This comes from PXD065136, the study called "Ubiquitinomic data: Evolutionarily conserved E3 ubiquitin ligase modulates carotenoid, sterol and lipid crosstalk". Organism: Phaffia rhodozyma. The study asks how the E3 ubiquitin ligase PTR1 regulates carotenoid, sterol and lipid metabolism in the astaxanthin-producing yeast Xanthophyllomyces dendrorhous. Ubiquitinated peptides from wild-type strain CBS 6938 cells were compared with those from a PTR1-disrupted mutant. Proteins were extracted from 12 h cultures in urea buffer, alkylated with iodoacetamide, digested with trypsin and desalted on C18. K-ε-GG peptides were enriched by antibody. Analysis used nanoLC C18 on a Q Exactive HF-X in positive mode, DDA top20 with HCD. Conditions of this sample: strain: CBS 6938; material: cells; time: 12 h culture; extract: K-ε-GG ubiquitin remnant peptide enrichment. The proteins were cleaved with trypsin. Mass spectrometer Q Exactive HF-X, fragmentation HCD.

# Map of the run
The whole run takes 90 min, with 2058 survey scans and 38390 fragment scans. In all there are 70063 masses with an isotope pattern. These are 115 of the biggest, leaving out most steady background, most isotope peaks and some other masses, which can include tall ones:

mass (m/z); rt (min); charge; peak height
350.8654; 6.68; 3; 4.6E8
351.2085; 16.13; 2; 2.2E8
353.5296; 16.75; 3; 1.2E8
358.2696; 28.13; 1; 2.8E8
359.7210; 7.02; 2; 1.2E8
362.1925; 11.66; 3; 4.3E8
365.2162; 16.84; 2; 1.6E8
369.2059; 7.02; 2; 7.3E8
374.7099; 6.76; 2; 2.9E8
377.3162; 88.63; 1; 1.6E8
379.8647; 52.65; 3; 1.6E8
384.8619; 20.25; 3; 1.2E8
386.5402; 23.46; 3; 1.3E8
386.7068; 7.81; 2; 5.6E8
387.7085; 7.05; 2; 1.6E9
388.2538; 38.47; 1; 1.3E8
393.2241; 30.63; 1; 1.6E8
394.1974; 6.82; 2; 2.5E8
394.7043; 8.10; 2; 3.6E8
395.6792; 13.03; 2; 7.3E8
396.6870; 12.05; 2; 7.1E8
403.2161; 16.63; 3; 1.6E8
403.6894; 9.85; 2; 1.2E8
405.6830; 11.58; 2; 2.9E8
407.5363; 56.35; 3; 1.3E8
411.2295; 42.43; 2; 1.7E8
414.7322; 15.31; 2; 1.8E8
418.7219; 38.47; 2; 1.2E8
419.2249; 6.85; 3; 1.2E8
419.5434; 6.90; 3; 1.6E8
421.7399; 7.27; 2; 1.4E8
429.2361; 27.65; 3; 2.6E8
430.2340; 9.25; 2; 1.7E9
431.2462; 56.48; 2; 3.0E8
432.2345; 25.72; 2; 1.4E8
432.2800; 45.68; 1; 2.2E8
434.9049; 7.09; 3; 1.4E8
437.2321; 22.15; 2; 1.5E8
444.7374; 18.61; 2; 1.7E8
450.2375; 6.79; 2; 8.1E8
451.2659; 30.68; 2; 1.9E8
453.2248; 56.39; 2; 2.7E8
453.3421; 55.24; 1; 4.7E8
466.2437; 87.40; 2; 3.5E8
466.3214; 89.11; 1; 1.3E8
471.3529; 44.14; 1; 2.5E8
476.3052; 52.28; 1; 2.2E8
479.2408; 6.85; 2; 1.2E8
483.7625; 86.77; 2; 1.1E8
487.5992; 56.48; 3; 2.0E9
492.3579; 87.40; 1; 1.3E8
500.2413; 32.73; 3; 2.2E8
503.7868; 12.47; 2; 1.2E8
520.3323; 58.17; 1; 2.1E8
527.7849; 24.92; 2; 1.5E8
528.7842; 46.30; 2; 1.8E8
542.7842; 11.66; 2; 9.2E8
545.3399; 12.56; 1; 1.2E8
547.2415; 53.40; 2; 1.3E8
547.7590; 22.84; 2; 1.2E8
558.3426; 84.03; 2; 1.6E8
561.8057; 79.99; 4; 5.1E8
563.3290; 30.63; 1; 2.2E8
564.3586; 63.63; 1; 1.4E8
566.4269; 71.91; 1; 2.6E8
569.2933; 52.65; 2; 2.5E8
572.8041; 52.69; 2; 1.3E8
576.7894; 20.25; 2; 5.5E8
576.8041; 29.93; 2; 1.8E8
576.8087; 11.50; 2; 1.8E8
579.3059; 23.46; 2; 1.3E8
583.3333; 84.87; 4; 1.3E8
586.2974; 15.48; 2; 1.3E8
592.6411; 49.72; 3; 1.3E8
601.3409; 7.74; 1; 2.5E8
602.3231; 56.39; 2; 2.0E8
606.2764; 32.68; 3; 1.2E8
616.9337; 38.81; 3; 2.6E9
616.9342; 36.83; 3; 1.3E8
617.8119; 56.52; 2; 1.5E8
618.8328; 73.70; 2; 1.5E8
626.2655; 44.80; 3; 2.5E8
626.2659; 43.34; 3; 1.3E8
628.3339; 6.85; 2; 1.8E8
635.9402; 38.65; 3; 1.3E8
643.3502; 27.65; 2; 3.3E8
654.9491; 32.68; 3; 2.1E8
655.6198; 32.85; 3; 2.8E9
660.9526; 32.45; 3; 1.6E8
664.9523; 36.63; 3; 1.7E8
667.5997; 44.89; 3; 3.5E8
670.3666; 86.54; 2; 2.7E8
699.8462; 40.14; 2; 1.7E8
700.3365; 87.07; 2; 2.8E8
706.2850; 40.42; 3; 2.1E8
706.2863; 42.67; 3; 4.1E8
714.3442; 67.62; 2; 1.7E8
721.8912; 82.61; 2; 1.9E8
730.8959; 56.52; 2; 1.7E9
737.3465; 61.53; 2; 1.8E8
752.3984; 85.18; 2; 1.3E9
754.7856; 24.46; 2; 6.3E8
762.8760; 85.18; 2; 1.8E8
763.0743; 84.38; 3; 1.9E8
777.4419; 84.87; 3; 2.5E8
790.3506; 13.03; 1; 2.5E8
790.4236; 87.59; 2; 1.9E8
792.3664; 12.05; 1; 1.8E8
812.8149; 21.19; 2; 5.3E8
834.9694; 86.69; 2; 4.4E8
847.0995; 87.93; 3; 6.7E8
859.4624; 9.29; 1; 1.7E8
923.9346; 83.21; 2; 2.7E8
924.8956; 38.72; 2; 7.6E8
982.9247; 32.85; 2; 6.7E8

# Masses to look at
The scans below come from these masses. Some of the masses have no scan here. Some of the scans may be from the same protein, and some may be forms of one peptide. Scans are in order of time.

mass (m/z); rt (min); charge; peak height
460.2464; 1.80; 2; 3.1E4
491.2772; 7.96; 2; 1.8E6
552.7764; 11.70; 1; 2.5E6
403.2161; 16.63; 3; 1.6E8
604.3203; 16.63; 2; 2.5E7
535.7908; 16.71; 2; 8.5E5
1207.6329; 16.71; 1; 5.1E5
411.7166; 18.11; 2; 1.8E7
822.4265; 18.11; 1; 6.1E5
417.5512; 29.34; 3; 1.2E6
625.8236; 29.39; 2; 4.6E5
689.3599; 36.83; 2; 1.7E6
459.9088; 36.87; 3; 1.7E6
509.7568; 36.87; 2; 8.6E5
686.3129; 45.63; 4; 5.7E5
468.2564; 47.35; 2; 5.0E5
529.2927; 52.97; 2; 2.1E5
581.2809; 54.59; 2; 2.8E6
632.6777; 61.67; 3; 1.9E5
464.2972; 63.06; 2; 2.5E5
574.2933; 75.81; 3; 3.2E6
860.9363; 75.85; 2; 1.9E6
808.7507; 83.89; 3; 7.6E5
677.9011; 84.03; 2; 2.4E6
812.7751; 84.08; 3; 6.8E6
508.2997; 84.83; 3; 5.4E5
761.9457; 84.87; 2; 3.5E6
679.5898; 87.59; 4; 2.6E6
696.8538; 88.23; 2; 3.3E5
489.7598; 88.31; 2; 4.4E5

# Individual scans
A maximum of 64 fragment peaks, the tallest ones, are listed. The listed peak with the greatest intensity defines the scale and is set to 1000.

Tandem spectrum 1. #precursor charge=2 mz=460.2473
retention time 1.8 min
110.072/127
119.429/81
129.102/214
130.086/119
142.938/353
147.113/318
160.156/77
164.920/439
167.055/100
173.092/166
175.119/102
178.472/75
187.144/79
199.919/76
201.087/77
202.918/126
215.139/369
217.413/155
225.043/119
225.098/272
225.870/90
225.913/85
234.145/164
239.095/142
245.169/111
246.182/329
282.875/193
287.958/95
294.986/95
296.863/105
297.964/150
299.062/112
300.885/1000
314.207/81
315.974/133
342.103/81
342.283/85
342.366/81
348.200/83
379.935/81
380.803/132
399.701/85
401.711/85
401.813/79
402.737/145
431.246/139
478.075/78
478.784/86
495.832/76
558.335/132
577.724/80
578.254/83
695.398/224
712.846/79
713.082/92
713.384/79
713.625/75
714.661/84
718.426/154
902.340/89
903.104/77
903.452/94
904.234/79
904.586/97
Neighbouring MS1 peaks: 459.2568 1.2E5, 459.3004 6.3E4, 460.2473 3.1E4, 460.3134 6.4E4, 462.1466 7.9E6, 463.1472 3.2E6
Fragment annotation:
mz,ion
175.119,y(1) +R
558.335,y(5)
695.398,y(6) +H
348.200,y(6)^2
225.098,b(2) +SH
110.072,immonium H
Peptide matches:
1) SHHLQAAR: 0.30
Protein: NYN domain, limkain-b1-type (A0A0F7SU28, Phaffia rhodozyma), if the peptide is right

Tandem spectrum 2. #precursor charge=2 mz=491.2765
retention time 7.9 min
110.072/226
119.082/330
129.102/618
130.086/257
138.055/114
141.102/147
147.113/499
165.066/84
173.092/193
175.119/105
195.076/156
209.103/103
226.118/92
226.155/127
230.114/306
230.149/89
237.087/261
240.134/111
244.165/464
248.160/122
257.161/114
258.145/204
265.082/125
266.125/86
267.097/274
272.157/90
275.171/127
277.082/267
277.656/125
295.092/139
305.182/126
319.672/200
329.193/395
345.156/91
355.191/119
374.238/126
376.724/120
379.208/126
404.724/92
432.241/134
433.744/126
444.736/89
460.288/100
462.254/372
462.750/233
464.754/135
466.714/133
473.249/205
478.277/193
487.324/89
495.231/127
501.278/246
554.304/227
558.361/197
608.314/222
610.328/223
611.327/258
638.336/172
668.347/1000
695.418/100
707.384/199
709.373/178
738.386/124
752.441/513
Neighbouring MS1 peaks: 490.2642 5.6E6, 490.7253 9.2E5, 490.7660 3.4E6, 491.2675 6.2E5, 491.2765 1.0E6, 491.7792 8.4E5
Fragment annotation:
mz,ion
147.113,y(1) +K
275.171,y(2) +Q
374.238,y(3) +V
487.324,y(4) +L
244.165,y(4)^2
558.361,y(5) +A
695.418,y(6) +H
752.441,y(7) +G
376.724,y(7)^2
230.114,b(2) +TQ
495.231,b(5) +GHA
608.314,b(6) +L
707.384,b(7) +V
129.102,y(1)-H2O
130.086,y(1)-NH3
257.161,y(2)-H2O
258.145,y(2)-NH3
432.241,y(8)-NH3^2
266.125,int GHA
379.208,int GHAL
110.072,immonium H
Peptide matches:
1) TQGHALVQK: 0.99
Protein: Mediator of RNA polymerase II transcription subunit 31 (A0A0F7SFE2, Phaffia rhodozyma)

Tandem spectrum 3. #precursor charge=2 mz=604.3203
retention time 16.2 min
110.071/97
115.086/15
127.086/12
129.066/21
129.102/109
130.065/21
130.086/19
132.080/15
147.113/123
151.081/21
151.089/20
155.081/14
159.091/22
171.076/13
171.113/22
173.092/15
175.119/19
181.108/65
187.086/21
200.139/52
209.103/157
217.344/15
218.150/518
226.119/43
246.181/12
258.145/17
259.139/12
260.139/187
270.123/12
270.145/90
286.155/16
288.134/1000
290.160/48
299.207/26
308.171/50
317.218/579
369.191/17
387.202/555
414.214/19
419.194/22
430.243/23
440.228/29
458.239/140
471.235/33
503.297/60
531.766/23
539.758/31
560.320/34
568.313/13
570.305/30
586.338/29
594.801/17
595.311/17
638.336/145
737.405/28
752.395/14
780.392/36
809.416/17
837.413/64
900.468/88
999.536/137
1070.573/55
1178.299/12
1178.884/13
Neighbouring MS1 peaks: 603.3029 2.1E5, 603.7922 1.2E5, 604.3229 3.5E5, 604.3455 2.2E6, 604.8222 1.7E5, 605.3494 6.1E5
Fragment annotation:
mz,ion
175.119,y(1) +R
638.336,y(6)
737.405,y(7) +V
900.468,y(8) +Y
999.536,y(9) +V
1070.573,y(10) +A
209.103,b(2) +HA
308.171,b(3) +V
471.235,b(4) +Y
570.305,b(5) +V
387.202,y(4)-NH3
290.160,b(3)-H2O
181.108,a(2)
595.311,precursor-H2O^2
110.071,immonium H
Peptide matches:
1) HAVYVPHTAGR: 0.99
Protein: 40s ribosomal protein s5-1 (A0A0F7SQ88, Phaffia rhodozyma)

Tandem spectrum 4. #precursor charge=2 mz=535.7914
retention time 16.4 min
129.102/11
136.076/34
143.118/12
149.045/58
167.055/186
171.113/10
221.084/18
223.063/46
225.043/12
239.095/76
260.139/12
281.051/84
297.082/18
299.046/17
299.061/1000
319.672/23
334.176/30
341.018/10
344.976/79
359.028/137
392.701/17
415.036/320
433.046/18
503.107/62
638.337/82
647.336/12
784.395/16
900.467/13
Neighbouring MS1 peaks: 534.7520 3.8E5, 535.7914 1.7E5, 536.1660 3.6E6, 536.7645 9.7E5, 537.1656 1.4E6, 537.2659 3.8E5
Fragment annotation:
mz,ion
638.337,y(6)
319.672,y(6)^2
900.467,y(8) +YV
171.113,b(2) +AV
334.176,b(3) +Y
143.118,a(2)
136.076,immonium Y
Peptide matches:
1) AVYVPHTAGR: 0.45
Protein: 40s ribosomal protein s5-1 (A0A0F7SQ88, Phaffia rhodozyma), if the peptide is right

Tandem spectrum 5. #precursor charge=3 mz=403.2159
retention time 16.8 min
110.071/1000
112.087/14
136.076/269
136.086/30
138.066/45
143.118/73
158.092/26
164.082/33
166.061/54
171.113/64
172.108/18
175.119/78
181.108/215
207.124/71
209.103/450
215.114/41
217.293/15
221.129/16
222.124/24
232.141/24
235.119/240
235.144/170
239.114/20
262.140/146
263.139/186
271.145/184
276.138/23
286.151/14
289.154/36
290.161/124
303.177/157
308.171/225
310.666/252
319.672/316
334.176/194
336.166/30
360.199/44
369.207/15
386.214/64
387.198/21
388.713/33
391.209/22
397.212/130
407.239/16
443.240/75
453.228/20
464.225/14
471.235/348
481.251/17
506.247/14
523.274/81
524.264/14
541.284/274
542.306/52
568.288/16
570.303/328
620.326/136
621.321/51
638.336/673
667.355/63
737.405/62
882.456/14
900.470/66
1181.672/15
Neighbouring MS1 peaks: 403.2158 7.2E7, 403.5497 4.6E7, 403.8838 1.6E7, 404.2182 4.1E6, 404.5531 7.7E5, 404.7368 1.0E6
Same neutral mass as scan 3, in a different charge state. Recurring here: scan 3's b(2), b(3), b(4), b(5), y(1), y(6), y(7) and y(8).
Fragment annotation:
mz,ion
175.119,y(1) +R
232.141,y(2) +G
303.177,y(3) +A
541.284,y(5) +HT
271.145,y(5)^2
638.336,y(6) +P
319.672,y(6)^2
737.405,y(7) +V
369.207,y(7)^2
900.470,y(8) +Y
209.103,b(2) +HA
308.171,b(3) +V
471.235,b(4) +Y
570.303,b(5) +V
667.355,b(6) +P
158.092,y(1)-NH3
215.114,y(2)-NH3
286.151,y(3)-NH3
386.214,y(4)-H2O
387.198,y(4)-NH3
523.274,y(5)-H2O
262.140,y(5)-H2O^2
620.326,y(6)-H2O
310.666,y(6)-H2O^2
360.199,y(7)-H2O^2
882.456,y(8)-H2O
290.161,b(3)-H2O
181.108,a(2)
443.240,a(4)
542.306,a(5)
397.212,precursor-H2O^3
143.118,int AV-CO
171.113,int AV
207.124,int PH-CO
235.119,int PH
235.144,int VY-CO
239.114,int HT
263.139,int VY
334.176,int AVY
336.166,int PHT
464.225,int PHTAG
110.071,immonium H
112.087,immonium R-NH3
136.076,immonium Y
Peptide matches:
1) HAVYVPHTAGR: 0.99
Protein: 40s ribosomal protein s5-1 (A0A0F7SQ88, Phaffia rhodozyma)

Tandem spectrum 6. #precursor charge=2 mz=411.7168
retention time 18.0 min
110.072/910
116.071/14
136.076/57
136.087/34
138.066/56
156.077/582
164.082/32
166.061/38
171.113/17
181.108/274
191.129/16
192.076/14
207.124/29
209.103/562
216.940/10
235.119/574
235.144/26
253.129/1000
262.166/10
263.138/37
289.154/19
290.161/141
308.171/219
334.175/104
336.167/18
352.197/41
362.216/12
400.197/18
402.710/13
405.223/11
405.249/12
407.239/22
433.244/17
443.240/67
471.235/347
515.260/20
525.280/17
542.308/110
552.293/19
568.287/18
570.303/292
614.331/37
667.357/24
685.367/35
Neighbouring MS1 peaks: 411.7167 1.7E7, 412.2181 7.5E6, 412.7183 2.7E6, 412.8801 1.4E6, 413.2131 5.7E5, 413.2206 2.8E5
Relative to scan 5, the neutral mass is about 385.21 Da lighter. Recurring here: that scan's b(2), b(3), b(4), b(5) and b(6). Moved by the same mass: that scan's y(5) to 156.077 (y(1) here), y(6) to 253.129 (y(2) here), y(7) to 352.197 (y(3) here), y(8) to 515.260 (y(4) here).
Fragment annotation:
mz,ion
156.077,y(1) +H
253.129,y(2) +P
352.197,y(3) +V
515.260,y(4) +Y
614.331,y(5) +V
685.367,y(6) +A
209.103,b(2) +HA
308.171,b(3) +V
471.235,b(4) +Y
570.303,b(5) +V
667.357,b(6) +P
138.066,y(1)-H2O
235.119,y(2)-H2O
290.161,b(3)-H2O
552.293,b(5)-H2O
181.108,a(2)
443.240,a(4)
542.308,a(5)
402.710,precursor-H2O^2
171.113,int AV
235.144,int VY-CO
263.138,int VY
334.175,int AVY
433.244,int AVYV
110.072,immonium H
136.076,immonium Y
Peptide matches:
1) HAVYVPH: 0.99
Protein: 40s ribosomal protein s5-1 (A0A0F7SQ88, Phaffia rhodozyma)

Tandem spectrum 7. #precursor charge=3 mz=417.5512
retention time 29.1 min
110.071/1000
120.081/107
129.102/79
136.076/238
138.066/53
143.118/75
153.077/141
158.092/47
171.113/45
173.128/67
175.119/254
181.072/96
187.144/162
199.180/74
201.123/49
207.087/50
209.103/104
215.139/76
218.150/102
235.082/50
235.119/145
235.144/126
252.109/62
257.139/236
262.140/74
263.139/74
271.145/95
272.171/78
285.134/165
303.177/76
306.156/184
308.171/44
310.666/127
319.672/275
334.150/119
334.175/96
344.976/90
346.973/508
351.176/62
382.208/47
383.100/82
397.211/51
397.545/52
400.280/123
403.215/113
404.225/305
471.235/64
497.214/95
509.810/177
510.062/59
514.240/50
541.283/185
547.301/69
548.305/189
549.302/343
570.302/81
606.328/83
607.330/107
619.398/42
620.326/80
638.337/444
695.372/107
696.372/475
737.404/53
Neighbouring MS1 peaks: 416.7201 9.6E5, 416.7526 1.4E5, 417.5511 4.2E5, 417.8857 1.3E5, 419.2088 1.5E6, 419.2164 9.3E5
Against scan 3, this peptide measures about 43.01 Da heavier. Recurring here: scan 3's y(1), y(6) and y(7). Moved by the same mass: that scan's b(2) to 252.109, b(3) to 351.176, b(4) to 514.240.
Fragment annotation:
mz,ion
175.119,y(1) +R
303.177,y(3) +AG
404.225,y(4) +T
541.283,y(5) +H
271.145,y(5)^2
638.337,y(6) +P
319.672,y(6)^2
737.404,y(7) +V
181.072,b(1) +(carb)-H
252.109,b(2) +A
351.176,b(3) +V
514.240,b(4) +Y
158.092,y(1)-NH3
262.140,y(5)-H2O^2
620.326,y(6)-H2O
310.666,y(6)-H2O^2
153.077,a(1)
143.118,int AV-CO
171.113,int AV
235.119,int PH
235.144,int VY-CO
263.139,int VY
334.175,int AVY
110.071,immonium H
136.076,immonium Y
Peptide matches:
1) (carb)-HAVYVPHTAGR: 0.85
Protein: 40s ribosomal protein s5-1 (A0A0F7SQ88, Phaffia rhodozyma)

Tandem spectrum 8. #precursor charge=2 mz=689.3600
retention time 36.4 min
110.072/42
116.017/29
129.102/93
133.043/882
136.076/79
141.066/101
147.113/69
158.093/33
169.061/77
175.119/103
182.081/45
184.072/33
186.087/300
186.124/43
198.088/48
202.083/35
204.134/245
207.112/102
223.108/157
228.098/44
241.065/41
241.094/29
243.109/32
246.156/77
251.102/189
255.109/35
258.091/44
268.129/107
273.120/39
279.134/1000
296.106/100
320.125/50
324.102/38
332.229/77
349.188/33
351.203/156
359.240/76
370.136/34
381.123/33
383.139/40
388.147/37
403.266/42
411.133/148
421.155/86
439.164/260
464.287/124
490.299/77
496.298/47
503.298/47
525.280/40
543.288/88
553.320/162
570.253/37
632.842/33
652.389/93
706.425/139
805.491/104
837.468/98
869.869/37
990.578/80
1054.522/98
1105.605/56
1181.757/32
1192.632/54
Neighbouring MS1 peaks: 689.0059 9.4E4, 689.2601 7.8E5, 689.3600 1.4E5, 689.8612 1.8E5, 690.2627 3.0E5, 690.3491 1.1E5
Fragment annotation:
mz,ion
147.113,y(1) +K
204.134,y(2) +G
351.203,y(3) +F
464.287,y(4) +L
706.425,y(5) +K(gg)
805.491,y(6) +V
990.578,y(8) +GQ
1105.605,y(9) +D
1192.632,y(10) +S
186.087,b(2) +AN
273.120,b(3) +S
388.147,b(4) +D
129.102,y(1)-H2O
186.124,y(2)-H2O
169.061,b(2)-NH3
255.109,b(3)-H2O
370.136,b(4)-H2O
158.093,a(2)
503.298,int K(gg)LF
Peptide matches:
1) ANSDGQVK(gg)LFGK: 0.99
Protein: 40s ribosomal protein s5-1 (A0A0F7SQ88, Phaffia rhodozyma)

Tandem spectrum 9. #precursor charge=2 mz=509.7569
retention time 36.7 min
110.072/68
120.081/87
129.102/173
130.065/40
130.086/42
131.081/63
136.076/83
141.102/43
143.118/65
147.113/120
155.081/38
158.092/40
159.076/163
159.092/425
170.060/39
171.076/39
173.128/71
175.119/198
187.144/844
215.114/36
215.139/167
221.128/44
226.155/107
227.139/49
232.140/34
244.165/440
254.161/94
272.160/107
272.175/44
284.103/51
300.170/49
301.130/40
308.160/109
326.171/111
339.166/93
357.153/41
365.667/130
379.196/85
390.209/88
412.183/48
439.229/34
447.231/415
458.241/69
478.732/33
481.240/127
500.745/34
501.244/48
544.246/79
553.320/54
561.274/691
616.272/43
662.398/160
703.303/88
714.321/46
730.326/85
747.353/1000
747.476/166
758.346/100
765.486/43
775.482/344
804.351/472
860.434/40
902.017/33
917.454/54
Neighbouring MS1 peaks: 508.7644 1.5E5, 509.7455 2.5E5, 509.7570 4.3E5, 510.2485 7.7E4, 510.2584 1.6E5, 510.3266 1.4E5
Fragment annotation:
mz,ion
175.119,y(1) +R
232.140,y(2) +G
390.209,y(4) +GT
447.231,y(5) +G
561.274,y(6) +N
747.353,y(7) +W
860.434,y(8) +I
917.454,y(9) +G
159.076,b(2) +TG
272.160,b(3) +I
458.241,b(4) +W
158.092,y(1)-NH3
215.114,y(2)-NH3
544.246,y(6)-NH3
730.326,y(7)-NH3
365.667,y(7)-NH3^2
131.081,a(2)
244.165,a(3)
501.244,precursor-NH3^2
272.175,int IW-CO
300.170,int IW
301.130,int WN
159.092,immonium W
Peptide matches:
1) TGIWNGGTGR: 0.99
Protein: mRNA-binding protein Encore (A0A0F7SI62, Phaffia rhodozyma)

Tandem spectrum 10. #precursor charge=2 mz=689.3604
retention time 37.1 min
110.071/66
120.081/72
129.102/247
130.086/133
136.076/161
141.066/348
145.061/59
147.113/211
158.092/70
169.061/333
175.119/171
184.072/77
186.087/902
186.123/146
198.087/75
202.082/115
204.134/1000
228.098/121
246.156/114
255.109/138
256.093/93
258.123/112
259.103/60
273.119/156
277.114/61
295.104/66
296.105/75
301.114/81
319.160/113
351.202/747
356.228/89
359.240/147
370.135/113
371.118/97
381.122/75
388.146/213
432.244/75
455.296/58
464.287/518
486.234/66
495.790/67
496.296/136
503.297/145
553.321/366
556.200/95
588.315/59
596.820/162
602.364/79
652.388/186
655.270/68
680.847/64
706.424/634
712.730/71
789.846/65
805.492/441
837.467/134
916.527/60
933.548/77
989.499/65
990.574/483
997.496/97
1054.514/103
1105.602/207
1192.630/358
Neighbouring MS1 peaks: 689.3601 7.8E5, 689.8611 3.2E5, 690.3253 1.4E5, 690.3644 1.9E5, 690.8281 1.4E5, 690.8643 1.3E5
The same precursor as scan 8. The peaks in common include scan 8's y(2), y(3), y(4), y(5), y(6), y(8), y(9) and y(10).
Fragment annotation:
mz,ion
147.113,y(1) +K
204.134,y(2) +G
351.202,y(3) +F
464.287,y(4) +L
706.424,y(5) +K(gg)
805.492,y(6) +V
933.548,y(7) +Q
990.574,y(8) +G
495.790,y(8)^2
1105.602,y(9) +D
1192.630,y(10) +S
596.820,y(10)^2
186.087,b(2) +AN
273.119,b(3) +S
388.146,b(4) +D
129.102,y(1)-H2O
130.086,y(1)-NH3
186.123,y(2)-H2O
916.527,y(7)-NH3
169.061,b(2)-NH3
255.109,b(3)-H2O
256.093,b(3)-NH3
370.135,b(4)-H2O
371.118,b(4)-NH3
556.200,b(6)-NH3
655.270,b(7)-NH3
158.092,a(2)
680.847,precursor-NH3^2
184.072,int NS-H2O
202.082,int NS
301.114,int DGQ
356.228,int K(gg)L
455.296,int VK(gg)L
503.297,int K(gg)LF
602.364,int VK(gg)LF
120.081,immonium F
Peptide matches:
1) ANSDGQVK(gg)LFGK: 0.99
Protein: 40s ribosomal protein s5-1 (A0A0F7SQ88, Phaffia rhodozyma)

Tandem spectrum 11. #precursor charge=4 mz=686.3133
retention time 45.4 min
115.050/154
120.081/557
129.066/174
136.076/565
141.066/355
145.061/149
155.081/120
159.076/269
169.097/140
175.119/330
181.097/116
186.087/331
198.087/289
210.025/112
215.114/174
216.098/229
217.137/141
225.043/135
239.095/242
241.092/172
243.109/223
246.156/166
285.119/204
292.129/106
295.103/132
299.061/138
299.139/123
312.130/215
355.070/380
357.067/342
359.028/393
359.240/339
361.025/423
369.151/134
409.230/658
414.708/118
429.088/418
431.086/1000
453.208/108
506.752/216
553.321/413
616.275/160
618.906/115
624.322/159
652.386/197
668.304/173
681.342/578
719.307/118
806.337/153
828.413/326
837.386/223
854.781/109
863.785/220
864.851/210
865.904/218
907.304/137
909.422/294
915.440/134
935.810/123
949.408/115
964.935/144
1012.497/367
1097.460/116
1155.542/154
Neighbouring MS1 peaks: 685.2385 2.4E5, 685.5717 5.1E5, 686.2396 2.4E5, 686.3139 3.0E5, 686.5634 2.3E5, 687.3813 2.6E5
Fragment annotation:
mz,ion
175.119,y(1) +R
409.230,y(3) +PH
624.322,y(5) +SQ
681.342,y(6) +G
828.413,y(7) +F
414.708,y(7)^2
915.440,y(8) +S
1012.497,y(9) +P
506.752,y(9)^2
837.386,y(15)^2
865.904,y(16)^2 +G
909.422,y(17)^2 +S
159.076,b(2) +TG
964.935,y(18)-NH3^2
141.066,b(2)-H2O
285.119,b(4)-H2O
453.208,b(6)-H2O
616.275,b(7)-H2O
949.408,b(19)-NH3^2
292.129,int SFG
120.081,immonium F
136.076,immonium Y
Peptide matches:
1) TGSGPAYYQSGPPHSQDPSFGSQPHR: 0.90
Protein: mRNA-binding protein Encore (A0A0F7SI62, Phaffia rhodozyma)

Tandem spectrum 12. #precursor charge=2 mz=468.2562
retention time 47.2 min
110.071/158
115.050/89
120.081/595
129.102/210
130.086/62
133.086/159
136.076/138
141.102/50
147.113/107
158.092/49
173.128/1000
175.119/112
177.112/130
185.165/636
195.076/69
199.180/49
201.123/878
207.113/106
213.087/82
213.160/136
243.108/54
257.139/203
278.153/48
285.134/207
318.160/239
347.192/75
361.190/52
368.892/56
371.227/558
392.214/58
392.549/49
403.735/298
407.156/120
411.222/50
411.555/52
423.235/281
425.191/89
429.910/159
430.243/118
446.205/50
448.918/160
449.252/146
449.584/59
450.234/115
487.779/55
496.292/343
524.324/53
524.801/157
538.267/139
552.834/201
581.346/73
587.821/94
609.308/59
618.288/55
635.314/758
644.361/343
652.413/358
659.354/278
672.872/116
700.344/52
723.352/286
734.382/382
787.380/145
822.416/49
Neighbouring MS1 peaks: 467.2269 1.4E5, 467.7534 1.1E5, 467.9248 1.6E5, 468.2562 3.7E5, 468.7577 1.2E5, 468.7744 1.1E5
Fragment annotation:
mz,ion
147.113,y(1) +K
278.153,y(2) +M
425.191,y(3) +M(ox)
538.267,y(4) +L
609.308,y(5) +A
723.352,y(6) +N
822.416,y(7) +V
213.160,b(2) +LV
129.102,y(1)-H2O
130.086,y(1)-NH3
361.190,y(3)-CH4SO
659.354,y(6)-CH4SO
185.165,a(2)
Peptide matches:
1) LVNALM(ox)MK: 0.85
Protein: 40s ribosomal protein s5-1 (A0A0F7SQ88, Phaffia rhodozyma)

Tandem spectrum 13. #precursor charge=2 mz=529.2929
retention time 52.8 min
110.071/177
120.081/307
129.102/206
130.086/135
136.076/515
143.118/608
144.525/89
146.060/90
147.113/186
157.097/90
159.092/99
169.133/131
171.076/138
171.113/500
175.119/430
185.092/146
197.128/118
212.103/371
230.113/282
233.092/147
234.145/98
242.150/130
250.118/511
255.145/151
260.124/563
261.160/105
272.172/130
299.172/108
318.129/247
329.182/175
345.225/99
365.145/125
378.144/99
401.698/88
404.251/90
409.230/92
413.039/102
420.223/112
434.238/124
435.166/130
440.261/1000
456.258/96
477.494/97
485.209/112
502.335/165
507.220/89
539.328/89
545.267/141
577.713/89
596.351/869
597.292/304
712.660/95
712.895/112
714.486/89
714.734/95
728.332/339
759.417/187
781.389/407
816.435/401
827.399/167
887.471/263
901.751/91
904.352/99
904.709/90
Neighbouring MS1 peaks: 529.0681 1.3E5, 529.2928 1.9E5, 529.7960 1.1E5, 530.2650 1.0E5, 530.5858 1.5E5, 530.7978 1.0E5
Fragment annotation:
mz,ion
175.119,y(1) +R
272.172,y(2) +P
440.261,y(4) +PA
539.328,y(5) +V
596.351,y(6) +G
759.417,y(7) +Y
816.435,y(8) +G
887.471,y(9) +A
171.113,b(2) +GL
242.150,b(3) +A
299.172,b(4) +G
255.145,y(2)-NH3
143.118,a(2)
136.076,immonium Y
Peptide matches:
1) GLAGYGVPAPR: 0.99
Protein: NYN domain, limkain-b1-type (A0A0F7SU28, Phaffia rhodozyma)

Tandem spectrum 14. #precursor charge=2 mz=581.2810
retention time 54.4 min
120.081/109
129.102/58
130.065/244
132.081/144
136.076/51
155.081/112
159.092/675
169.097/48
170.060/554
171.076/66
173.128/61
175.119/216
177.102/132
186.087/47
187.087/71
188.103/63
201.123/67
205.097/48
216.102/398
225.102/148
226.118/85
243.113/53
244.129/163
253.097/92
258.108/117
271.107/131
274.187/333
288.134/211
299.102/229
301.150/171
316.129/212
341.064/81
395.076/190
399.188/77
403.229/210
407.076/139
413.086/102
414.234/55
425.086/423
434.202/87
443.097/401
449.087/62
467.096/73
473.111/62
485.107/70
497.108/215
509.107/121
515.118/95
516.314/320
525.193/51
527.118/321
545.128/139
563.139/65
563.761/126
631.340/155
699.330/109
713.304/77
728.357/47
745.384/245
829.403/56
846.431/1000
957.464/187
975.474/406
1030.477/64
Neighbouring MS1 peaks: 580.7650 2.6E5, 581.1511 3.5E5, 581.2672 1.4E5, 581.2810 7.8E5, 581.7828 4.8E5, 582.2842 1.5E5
Fragment annotation:
mz,ion
175.119,y(1) +R
274.187,y(2) +V
403.229,y(3) +E
516.314,y(4) +I
631.340,y(5) +D
745.384,y(6) +N
846.431,y(7) +T
975.474,y(8) +E
316.129,b(2) +WE
728.357,y(6)-NH3
829.403,y(7)-NH3
957.464,y(8)-H2O
288.134,a(2)
159.092,immonium W
Peptide matches:
1) WETNDIEVR: 0.99
Protein: 40s ribosomal protein s5-1 (A0A0F7SQ88, Phaffia rhodozyma)

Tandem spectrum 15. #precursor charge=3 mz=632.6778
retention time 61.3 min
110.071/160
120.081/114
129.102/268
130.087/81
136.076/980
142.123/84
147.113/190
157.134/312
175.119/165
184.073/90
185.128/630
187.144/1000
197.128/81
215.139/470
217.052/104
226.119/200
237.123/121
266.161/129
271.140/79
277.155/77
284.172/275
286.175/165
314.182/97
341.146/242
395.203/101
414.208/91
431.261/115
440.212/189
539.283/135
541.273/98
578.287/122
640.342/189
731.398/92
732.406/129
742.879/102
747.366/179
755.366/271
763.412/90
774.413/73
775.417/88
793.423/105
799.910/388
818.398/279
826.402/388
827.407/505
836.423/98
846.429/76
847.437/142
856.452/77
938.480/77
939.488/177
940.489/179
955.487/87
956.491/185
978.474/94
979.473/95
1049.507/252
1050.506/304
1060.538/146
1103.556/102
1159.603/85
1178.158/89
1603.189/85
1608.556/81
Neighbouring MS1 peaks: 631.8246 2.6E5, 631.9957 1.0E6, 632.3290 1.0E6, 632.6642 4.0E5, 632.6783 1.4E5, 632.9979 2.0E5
Fragment annotation:
mz,ion
147.113,y(1) +K
431.261,y(4) +GQV
747.366,y(7) +NSD
818.398,y(8) +A
1060.538,y(9) +K(gg)
1159.603,y(10) +V
799.910,y(14)^2
856.452,y(15)^2 +L
185.128,b(2) +LA
129.102,y(1)-H2O
130.087,y(1)-NH3
157.134,a(2)
341.146,int PQD
440.212,int PQDV
539.283,int PQDVV
Peptide matches:
1) LALPQDVVK(gg)ANSDGQVK: 0.99
Protein: 40s ribosomal protein s5-1 (A0A0F7SQ88, Phaffia rhodozyma)

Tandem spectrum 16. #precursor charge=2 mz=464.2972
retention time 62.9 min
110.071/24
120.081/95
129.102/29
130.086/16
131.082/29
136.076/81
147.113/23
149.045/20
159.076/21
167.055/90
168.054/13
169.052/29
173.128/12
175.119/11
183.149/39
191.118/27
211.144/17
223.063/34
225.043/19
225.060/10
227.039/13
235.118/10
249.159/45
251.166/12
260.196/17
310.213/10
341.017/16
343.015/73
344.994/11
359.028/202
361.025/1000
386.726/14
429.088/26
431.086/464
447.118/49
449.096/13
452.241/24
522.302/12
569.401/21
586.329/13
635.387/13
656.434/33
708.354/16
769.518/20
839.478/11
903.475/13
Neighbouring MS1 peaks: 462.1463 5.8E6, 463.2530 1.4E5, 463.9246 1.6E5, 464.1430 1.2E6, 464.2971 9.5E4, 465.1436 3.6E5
Fragment annotation:
mz,ion
147.113,y(1) +K
260.196,y(2) +L
569.401,y(5) +PLV
656.434,y(6) +S
769.518,y(7) +I
159.076,b(2) +SA
129.102,y(1)-H2O
130.086,y(1)-NH3
131.082,a(2)
Peptide matches:
1) SAISPLVLK: 0.90
Protein: NYN domain, limkain-b1-type (A0A0F7SU28, Phaffia rhodozyma)

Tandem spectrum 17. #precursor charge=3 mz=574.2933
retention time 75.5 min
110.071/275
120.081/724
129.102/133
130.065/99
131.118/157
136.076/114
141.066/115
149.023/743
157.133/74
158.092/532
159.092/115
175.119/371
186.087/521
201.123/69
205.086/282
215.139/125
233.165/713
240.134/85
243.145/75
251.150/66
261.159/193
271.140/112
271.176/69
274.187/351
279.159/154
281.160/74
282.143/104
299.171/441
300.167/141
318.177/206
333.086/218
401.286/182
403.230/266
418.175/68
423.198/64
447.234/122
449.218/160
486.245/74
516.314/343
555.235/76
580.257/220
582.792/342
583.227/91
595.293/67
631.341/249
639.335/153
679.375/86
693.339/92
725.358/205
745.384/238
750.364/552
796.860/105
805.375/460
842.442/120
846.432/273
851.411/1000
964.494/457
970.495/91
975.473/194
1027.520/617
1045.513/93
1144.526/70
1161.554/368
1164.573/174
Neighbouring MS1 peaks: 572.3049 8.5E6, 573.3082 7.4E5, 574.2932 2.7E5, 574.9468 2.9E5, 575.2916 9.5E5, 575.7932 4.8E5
Compared with scan 14, this peptide measures about 559.31 Da heavier. Recurring here: that scan's y(1), y(2), y(3), y(4), y(5), y(6), y(7) and y(8).
Fragment annotation:
mz,ion
175.119,y(1) +R
274.187,y(2) +V
403.230,y(3) +E
516.314,y(4) +I
631.341,y(5) +D
745.384,y(6) +N
846.432,y(7) +T
975.473,y(8) +E
1161.554,y(9) +W
261.159,b(2) +LF
158.092,y(1)-NH3
1144.526,y(9)-NH3
693.339,y(10)-H2O^2
233.165,a(2)
447.234,int FGK(gg)
486.245,int GK(gg)W
120.081,immonium F
159.092,immonium W
Peptide matches:
1) LFGK(gg)WETNDIEVR: 0.99
Protein: 40s ribosomal protein s5-1 (A0A0F7SQ88, Phaffia rhodozyma)
Likely also present: NALTGLMMGGGK (2+, m/z 575.29): b(2) 186.087, b(3) 299.171, y(4) 318.177, y(5) 449.218, y(6) 580.257, y(8) 750.364, y(9) 851.411, y(10) 964.494

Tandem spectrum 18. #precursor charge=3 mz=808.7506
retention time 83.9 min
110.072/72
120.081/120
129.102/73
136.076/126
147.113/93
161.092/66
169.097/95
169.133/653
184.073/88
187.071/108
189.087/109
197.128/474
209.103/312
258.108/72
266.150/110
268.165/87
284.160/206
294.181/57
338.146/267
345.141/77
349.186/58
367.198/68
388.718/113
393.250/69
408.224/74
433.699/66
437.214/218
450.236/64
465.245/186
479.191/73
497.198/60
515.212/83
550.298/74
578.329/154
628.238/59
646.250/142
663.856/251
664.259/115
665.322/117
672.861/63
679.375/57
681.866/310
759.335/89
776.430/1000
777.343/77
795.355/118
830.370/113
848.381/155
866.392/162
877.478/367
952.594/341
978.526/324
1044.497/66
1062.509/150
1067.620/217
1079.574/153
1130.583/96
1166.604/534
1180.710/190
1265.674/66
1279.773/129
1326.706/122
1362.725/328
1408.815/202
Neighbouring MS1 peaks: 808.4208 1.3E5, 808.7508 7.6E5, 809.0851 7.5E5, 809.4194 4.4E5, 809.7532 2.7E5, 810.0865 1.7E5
Fragment annotation:
mz,ion
147.113,y(1) +K
294.181,y(2) +F
408.224,y(4) +GG
465.245,y(5) +G
578.329,y(6) +L
679.375,y(7) +T
776.430,y(8) +P
388.718,y(8)^2
877.478,y(9) +T
978.526,y(10) +T
1079.574,y(11) +T
1166.604,y(12) +S
1265.674,y(13) +V
1362.725,y(14) +P
681.866,y(14)^2
189.087,b(2) +TS
795.355,b(8)
866.392,b(9) +A
1062.509,b(11) +PV
129.102,y(1)-H2O
672.861,y(14)-H2O^2
258.108,b(3)-H2O
345.141,b(4)-H2O
664.259,b(7)-H2O
777.343,b(8)-H2O
848.381,b(9)-H2O
1044.497,b(11)-H2O
161.092,a(2)
169.097,int AP
169.133,int PV-CO
197.128,int PV
266.150,int PVS-H2O
268.165,int APV
284.160,int PVS
393.250,int PVPV
120.081,immonium F
Peptide matches:
1) TSSSSTMIAPVPVSTTTPTLGGGFK: 0.99
Protein: NYN domain, limkain-b1-type (A0A0F7SU28, Phaffia rhodozyma)

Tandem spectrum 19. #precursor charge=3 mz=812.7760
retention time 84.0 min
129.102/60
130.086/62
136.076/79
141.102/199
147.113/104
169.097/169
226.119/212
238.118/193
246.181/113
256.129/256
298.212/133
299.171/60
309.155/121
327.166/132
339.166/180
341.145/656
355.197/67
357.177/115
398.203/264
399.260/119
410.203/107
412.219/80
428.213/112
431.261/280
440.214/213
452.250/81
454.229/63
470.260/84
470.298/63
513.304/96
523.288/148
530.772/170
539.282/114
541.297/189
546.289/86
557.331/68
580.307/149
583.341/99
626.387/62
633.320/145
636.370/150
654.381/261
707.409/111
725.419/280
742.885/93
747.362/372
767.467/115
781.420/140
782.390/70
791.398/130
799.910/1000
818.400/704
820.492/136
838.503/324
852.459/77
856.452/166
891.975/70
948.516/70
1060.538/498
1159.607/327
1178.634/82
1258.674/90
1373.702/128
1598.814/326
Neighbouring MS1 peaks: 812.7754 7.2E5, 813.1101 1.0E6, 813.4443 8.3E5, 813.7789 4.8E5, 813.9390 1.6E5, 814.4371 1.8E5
Relative to scan 15, the neutral mass is about 540.29 Da heavier. Shared peaks include scan 15's y(1), y(4), y(7), y(8), y(9), y(10), y(14)^2 and y(15)^2. Moved by the same mass: scan 15's b(2) to 725.419 (b(8) here).
Fragment annotation:
mz,ion
147.113,y(1) +K
246.181,y(2) +V
431.261,y(4) +GQ
546.289,y(5) +D
633.320,y(6) +S
747.362,y(7) +N
818.400,y(8) +A
1060.538,y(9) +K(gg)
530.772,y(9)^2
1159.607,y(10) +V
580.307,y(10)^2
1258.674,y(11) +V
1373.702,y(12) +D
1598.814,y(14) +PQ
799.910,y(14)^2
856.452,y(15)^2 +L
891.975,y(16)^2 +A
948.516,y(17)^2 +L
169.097,b(2) +AP
256.129,b(3) +S
327.166,b(4) +A
428.213,b(5) +T
541.297,b(6) +L
654.381,b(7) +L
725.419,b(8) +A
838.503,b(9) +L
1178.634,b(12) +PQD
129.102,y(1)-H2O
130.086,y(1)-NH3
791.398,y(14)-NH3^2
238.118,b(3)-H2O
309.155,b(4)-H2O
410.203,b(5)-H2O
523.288,b(6)-H2O
636.370,b(7)-H2O
707.409,b(8)-H2O
820.492,b(9)-H2O
141.102,a(2)
299.171,a(4)
513.304,a(6)
626.387,a(7)
226.119,int PQ
298.212,int LLA
341.145,int PQD
357.177,int PSAT
399.260,int ATLL
440.214,int PQDV
454.229,int LPQD
470.260,int PSATL
539.282,int PQDVV
583.341,int PSATLL
781.420,int PQDVVK(gg)
Peptide matches:
1) APSATLLALPQDVVK(gg)ANSDGQVK: 0.99
Protein: 40s ribosomal protein s5-1 (A0A0F7SQ88, Phaffia rhodozyma)

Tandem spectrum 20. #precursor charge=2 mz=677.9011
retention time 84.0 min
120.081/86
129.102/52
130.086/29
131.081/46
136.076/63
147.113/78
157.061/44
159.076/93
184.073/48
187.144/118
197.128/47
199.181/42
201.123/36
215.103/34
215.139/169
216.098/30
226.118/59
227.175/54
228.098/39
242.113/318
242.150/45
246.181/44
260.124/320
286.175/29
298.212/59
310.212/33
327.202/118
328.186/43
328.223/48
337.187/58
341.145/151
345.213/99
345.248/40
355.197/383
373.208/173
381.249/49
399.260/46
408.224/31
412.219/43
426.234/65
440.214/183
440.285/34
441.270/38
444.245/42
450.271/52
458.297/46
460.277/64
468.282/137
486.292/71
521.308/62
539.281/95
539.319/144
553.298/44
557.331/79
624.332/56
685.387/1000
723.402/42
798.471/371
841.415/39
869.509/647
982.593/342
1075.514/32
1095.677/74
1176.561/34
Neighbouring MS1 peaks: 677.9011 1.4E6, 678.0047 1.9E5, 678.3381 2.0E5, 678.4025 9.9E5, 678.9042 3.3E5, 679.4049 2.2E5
Fragment annotation:
mz,ion
147.113,y(1) +K
246.181,y(2) +V
345.248,y(3) +V
460.277,y(4) +D
685.387,y(6) +PQ
798.471,y(7) +L
869.509,y(8) +A
982.593,y(9) +L
1095.677,y(10) +L
159.076,b(2) +SA
260.124,b(3) +T
373.208,b(4) +L
486.292,b(5) +L
557.331,b(6) +A
129.102,y(1)-H2O
130.086,y(1)-NH3
328.223,y(3)-NH3
242.113,b(3)-H2O
355.197,b(4)-H2O
468.282,b(5)-H2O
539.319,b(6)-H2O
131.081,a(2)
345.213,a(4)
458.297,a(5)
187.144,int TL-CO
197.128,int TL-H2O
199.181,int LL-CO
215.103,int DV
215.139,int TL
226.118,int PQ
227.175,int LL
286.175,int ATL
298.212,int LLA
341.145,int PQD
399.260,int ATLL
440.214,int PQDV
539.281,int PQDVV
Peptide matches:
1) SATLLALPQDVVK: 0.99
Protein: 40s ribosomal protein s5-1 (A0A0F7SQ88, Phaffia rhodozyma)

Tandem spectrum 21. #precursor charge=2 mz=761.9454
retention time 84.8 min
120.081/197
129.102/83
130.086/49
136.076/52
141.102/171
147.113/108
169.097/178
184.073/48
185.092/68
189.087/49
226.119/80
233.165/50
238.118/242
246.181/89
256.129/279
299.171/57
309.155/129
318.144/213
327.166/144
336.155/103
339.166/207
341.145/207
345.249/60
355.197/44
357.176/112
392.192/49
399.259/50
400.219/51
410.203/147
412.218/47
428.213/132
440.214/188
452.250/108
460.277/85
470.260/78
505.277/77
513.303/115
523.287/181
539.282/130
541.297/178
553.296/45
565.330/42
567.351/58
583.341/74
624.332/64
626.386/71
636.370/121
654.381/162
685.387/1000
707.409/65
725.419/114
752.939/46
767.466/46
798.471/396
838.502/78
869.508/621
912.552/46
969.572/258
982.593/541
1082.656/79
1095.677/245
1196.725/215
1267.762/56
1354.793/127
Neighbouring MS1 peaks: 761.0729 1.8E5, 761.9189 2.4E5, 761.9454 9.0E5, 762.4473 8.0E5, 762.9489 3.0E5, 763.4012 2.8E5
Against scan 20, this peptide measures about 168.09 Da heavier. The peaks in common include scan 20's y(2), y(3), y(4), y(6), y(7), y(8), y(9) and y(10). Shifted by that mass: scan 20's b(2) to 327.166 (b(4) here), b(3) to 428.213 (b(5) here), b(4) to 541.297 (b(6) here), b(5) to 654.381 (b(7) here), b(6) to 725.419 (b(8) here).
Fragment annotation:
mz,ion
147.113,y(1) +K
246.181,y(2) +V
345.249,y(3) +V
460.277,y(4) +D
685.387,y(6) +PQ
798.471,y(7) +L
869.508,y(8) +A
982.593,y(9) +L
1095.677,y(10) +L
1196.725,y(11) +T
1267.762,y(12) +A
1354.793,y(13) +S
169.097,b(2) +AP
256.129,b(3) +S
327.166,b(4) +A
428.213,b(5) +T
541.297,b(6) +L
654.381,b(7) +L
725.419,b(8) +A
838.502,b(9) +L
129.102,y(1)-H2O
130.086,y(1)-NH3
238.118,b(3)-H2O
309.155,b(4)-H2O
410.203,b(5)-H2O
523.287,b(6)-H2O
636.370,b(7)-H2O
707.409,b(8)-H2O
141.102,a(2)
299.171,a(4)
400.219,a(5)
513.303,a(6)
626.386,a(7)
752.939,precursor-H2O^2
185.092,int PS
226.119,int PQ
341.145,int PQD
357.176,int PSAT
399.259,int ATLL
440.214,int PQDV
470.260,int PSATL
539.282,int PQDVV
583.341,int PSATLL
Peptide matches:
1) APSATLLALPQDVVK: 0.99
Protein: 40s ribosomal protein s5-1 (A0A0F7SQ88, Phaffia rhodozyma)

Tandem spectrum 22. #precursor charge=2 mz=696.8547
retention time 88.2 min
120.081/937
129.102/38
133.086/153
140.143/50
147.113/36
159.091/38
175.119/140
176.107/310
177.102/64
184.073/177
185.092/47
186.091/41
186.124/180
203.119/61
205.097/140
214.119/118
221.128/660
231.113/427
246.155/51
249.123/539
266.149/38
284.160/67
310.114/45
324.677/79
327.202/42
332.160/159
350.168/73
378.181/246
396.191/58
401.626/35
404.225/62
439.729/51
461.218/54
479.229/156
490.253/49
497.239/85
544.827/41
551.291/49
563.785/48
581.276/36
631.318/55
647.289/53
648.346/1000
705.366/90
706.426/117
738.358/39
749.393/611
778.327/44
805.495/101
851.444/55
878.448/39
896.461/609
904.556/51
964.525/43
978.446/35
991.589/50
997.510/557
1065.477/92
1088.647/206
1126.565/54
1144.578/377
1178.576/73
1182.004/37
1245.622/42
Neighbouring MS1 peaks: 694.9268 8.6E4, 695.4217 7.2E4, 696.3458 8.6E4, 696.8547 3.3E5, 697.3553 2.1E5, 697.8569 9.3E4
Fragment annotation:
mz,ion
175.119,y(1) +R
246.155,y(2) +A
404.225,y(4) +GT
551.291,y(5) +F
648.346,y(6) +P
324.677,y(6)^2
749.393,y(7) +T
896.461,y(8) +F
997.510,y(9) +T
1144.578,y(10) +F
1245.622,y(11) +T
249.123,b(2) +FT
396.191,b(3) +F
497.239,b(4) +T
631.318,y(6)-NH3
878.448,y(8)-H2O
439.729,y(8)-H2O^2
490.253,y(9)-H2O^2
1126.565,y(10)-H2O
563.785,y(10)-H2O^2
231.113,b(2)-H2O
378.181,b(3)-H2O
479.229,b(4)-H2O
221.128,a(2)
332.160,int TFT-H2O
350.168,int TFT
120.081,immonium F
Peptide matches:
1) FTFTFTPFGTAR: 0.99
Protein: NYN domain, limkain-b1-type (A0A0F7SU28, Phaffia rhodozyma)
Likely also present: GFVPSVVGIVVYR (2+, m/z 696.41): b(2) 205.097, y(6) 706.426, y(7) 805.495, y(8) 904.556, y(9) 991.589, y(10) 1088.647

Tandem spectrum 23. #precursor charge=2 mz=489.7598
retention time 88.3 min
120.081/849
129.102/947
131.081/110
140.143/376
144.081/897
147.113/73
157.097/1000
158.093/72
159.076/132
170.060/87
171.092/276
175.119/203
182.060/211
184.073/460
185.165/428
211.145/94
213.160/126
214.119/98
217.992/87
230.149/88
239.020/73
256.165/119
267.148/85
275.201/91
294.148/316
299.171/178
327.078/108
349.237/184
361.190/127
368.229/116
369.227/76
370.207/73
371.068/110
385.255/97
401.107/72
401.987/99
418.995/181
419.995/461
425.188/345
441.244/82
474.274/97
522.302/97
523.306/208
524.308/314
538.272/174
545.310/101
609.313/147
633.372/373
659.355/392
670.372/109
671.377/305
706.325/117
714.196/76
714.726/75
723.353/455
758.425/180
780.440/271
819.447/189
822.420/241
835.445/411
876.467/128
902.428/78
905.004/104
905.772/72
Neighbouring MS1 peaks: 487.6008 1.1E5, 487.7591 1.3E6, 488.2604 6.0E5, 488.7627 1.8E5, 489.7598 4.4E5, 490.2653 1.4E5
Relative to scan 12, this peptide measures about 43.01 Da heavier. Recurring here: scan 12's y(1), y(3), y(4), y(5), y(6) and y(7). Moved by the same mass: scan 12's b(2) to 256.165.
Fragment annotation:
mz,ion
147.113,y(1) +K
294.148,y(2) +M(ox)
425.188,y(3) +M
538.272,y(4) +L
609.313,y(5) +A
723.353,y(6) +N
822.420,y(7) +V
157.097,b(1) +(carb)-L
256.165,b(2) +V
370.207,b(3) +N
441.244,b(4) +A
230.149,y(2)-CH4SO
361.190,y(3)-CH4SO
474.274,y(4)-CH4SO
545.310,y(5)-CH4SO
659.355,y(6)-CH4SO
706.325,y(6)-NH3
758.425,y(7)-CH4SO
129.102,a(1)
299.171,int NAL
Peptide matches:
1) (carb)-LVNALMM(ox)K: 0.90
Protein: 40s ribosomal protein s5-1 (A0A0F7SQ88, Phaffia rhodozyma)

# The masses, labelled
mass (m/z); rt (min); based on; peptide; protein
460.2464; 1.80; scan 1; SHHLQAAR (only a guess); NYN domain, limkain-b1-type (A0A0F7SU28), if the peptide is right
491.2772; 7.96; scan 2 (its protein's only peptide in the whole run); TQGHALVQK; Mediator of RNA polymerase II transcription subunit 31 (A0A0F7SFE2) (rests on one peptide)
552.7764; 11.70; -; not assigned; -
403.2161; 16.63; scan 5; HAVYVPHTAGR; 40s ribosomal protein s5-1 (A0A0F7SQ88)
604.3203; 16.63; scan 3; HAVYVPHTAGR; 40s ribosomal protein s5-1 (A0A0F7SQ88)
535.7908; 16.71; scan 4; AVYVPHTAGR (only a guess); 40s ribosomal protein s5-1 (A0A0F7SQ88), if the peptide is right
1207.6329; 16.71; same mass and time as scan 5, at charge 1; HAVYVPHTAGR; 40s ribosomal protein s5-1 (A0A0F7SQ88)
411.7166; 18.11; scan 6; HAVYVPH; 40s ribosomal protein s5-1 (A0A0F7SQ88)
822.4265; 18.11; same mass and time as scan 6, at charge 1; HAVYVPH; 40s ribosomal protein s5-1 (A0A0F7SQ88)
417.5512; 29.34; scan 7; (carb)-HAVYVPHTAGR; 40s ribosomal protein s5-1 (A0A0F7SQ88)
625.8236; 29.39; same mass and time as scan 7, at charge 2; (carb)-HAVYVPHTAGR; 40s ribosomal protein s5-1 (A0A0F7SQ88)
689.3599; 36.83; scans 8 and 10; ANSDGQVK(gg)LFGK; 40s ribosomal protein s5-1 (A0A0F7SQ88)
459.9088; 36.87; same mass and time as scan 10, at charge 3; ANSDGQVK(gg)LFGK; 40s ribosomal protein s5-1 (A0A0F7SQ88)
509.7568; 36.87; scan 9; TGIWNGGTGR; mRNA-binding protein Encore (A0A0F7SI62)
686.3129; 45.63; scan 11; TGSGPAYYQSGPPHSQDPSFGSQPHR; mRNA-binding protein Encore (A0A0F7SI62)
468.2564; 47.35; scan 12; LVNALM(ox)MK; 40s ribosomal protein s5-1 (A0A0F7SQ88)
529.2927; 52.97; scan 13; GLAGYGVPAPR; NYN domain, limkain-b1-type (A0A0F7SU28)
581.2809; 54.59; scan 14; WETNDIEVR; 40s ribosomal protein s5-1 (A0A0F7SQ88)
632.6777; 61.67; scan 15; LALPQDVVK(gg)ANSDGQVK; 40s ribosomal protein s5-1 (A0A0F7SQ88)
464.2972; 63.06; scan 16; SAISPLVLK; NYN domain, limkain-b1-type (A0A0F7SU28)
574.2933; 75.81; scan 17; LFGK(gg)WETNDIEVR; 40s ribosomal protein s5-1 (A0A0F7SQ88)
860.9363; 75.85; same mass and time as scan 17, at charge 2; LFGK(gg)WETNDIEVR; 40s ribosomal protein s5-1 (A0A0F7SQ88)
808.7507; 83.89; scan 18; TSSSSTMIAPVPVSTTTPTLGGGFK; NYN domain, limkain-b1-type (A0A0F7SU28)
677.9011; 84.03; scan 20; SATLLALPQDVVK; 40s ribosomal protein s5-1 (A0A0F7SQ88)
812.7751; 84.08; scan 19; APSATLLALPQDVVK(gg)ANSDGQVK; 40s ribosomal protein s5-1 (A0A0F7SQ88)
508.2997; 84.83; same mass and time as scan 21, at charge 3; APSATLLALPQDVVK; 40s ribosomal protein s5-1 (A0A0F7SQ88)
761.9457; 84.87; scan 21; APSATLLALPQDVVK; 40s ribosomal protein s5-1 (A0A0F7SQ88)
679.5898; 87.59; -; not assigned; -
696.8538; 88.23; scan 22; FTFTFTPFGTAR; NYN domain, limkain-b1-type (A0A0F7SU28)
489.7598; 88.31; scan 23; (carb)-LVNALMM(ox)K; 40s ribosomal protein s5-1 (A0A0F7SQ88)

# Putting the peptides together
- Scans 3, 5, 6, 7, 8, 10, 12, 14, 15, 17, 19, 20, 21 and 23: 10 peptides of 40s ribosomal protein s5-1 (A0A0F7SQ88, Phaffia rhodozyma). These scans cover residues 2-37, 49-59 and 76-83 of its 208 residues. Scan 4 may belong here too.
- Scans 9 and 11: 2 peptides of mRNA-binding protein Encore (A0A0F7SI62, Phaffia rhodozyma). These scans cover residues 666-691 and 902-911 of its 1158 residues.
- Scans 13, 16, 18 and 22: 4 peptides of NYN domain, limkain-b1-type (A0A0F7SU28, Phaffia rhodozyma). These scans cover residues 275-299, 322-330, 644-654 and 827-838 of its 980 residues. Scan 1 may belong here too.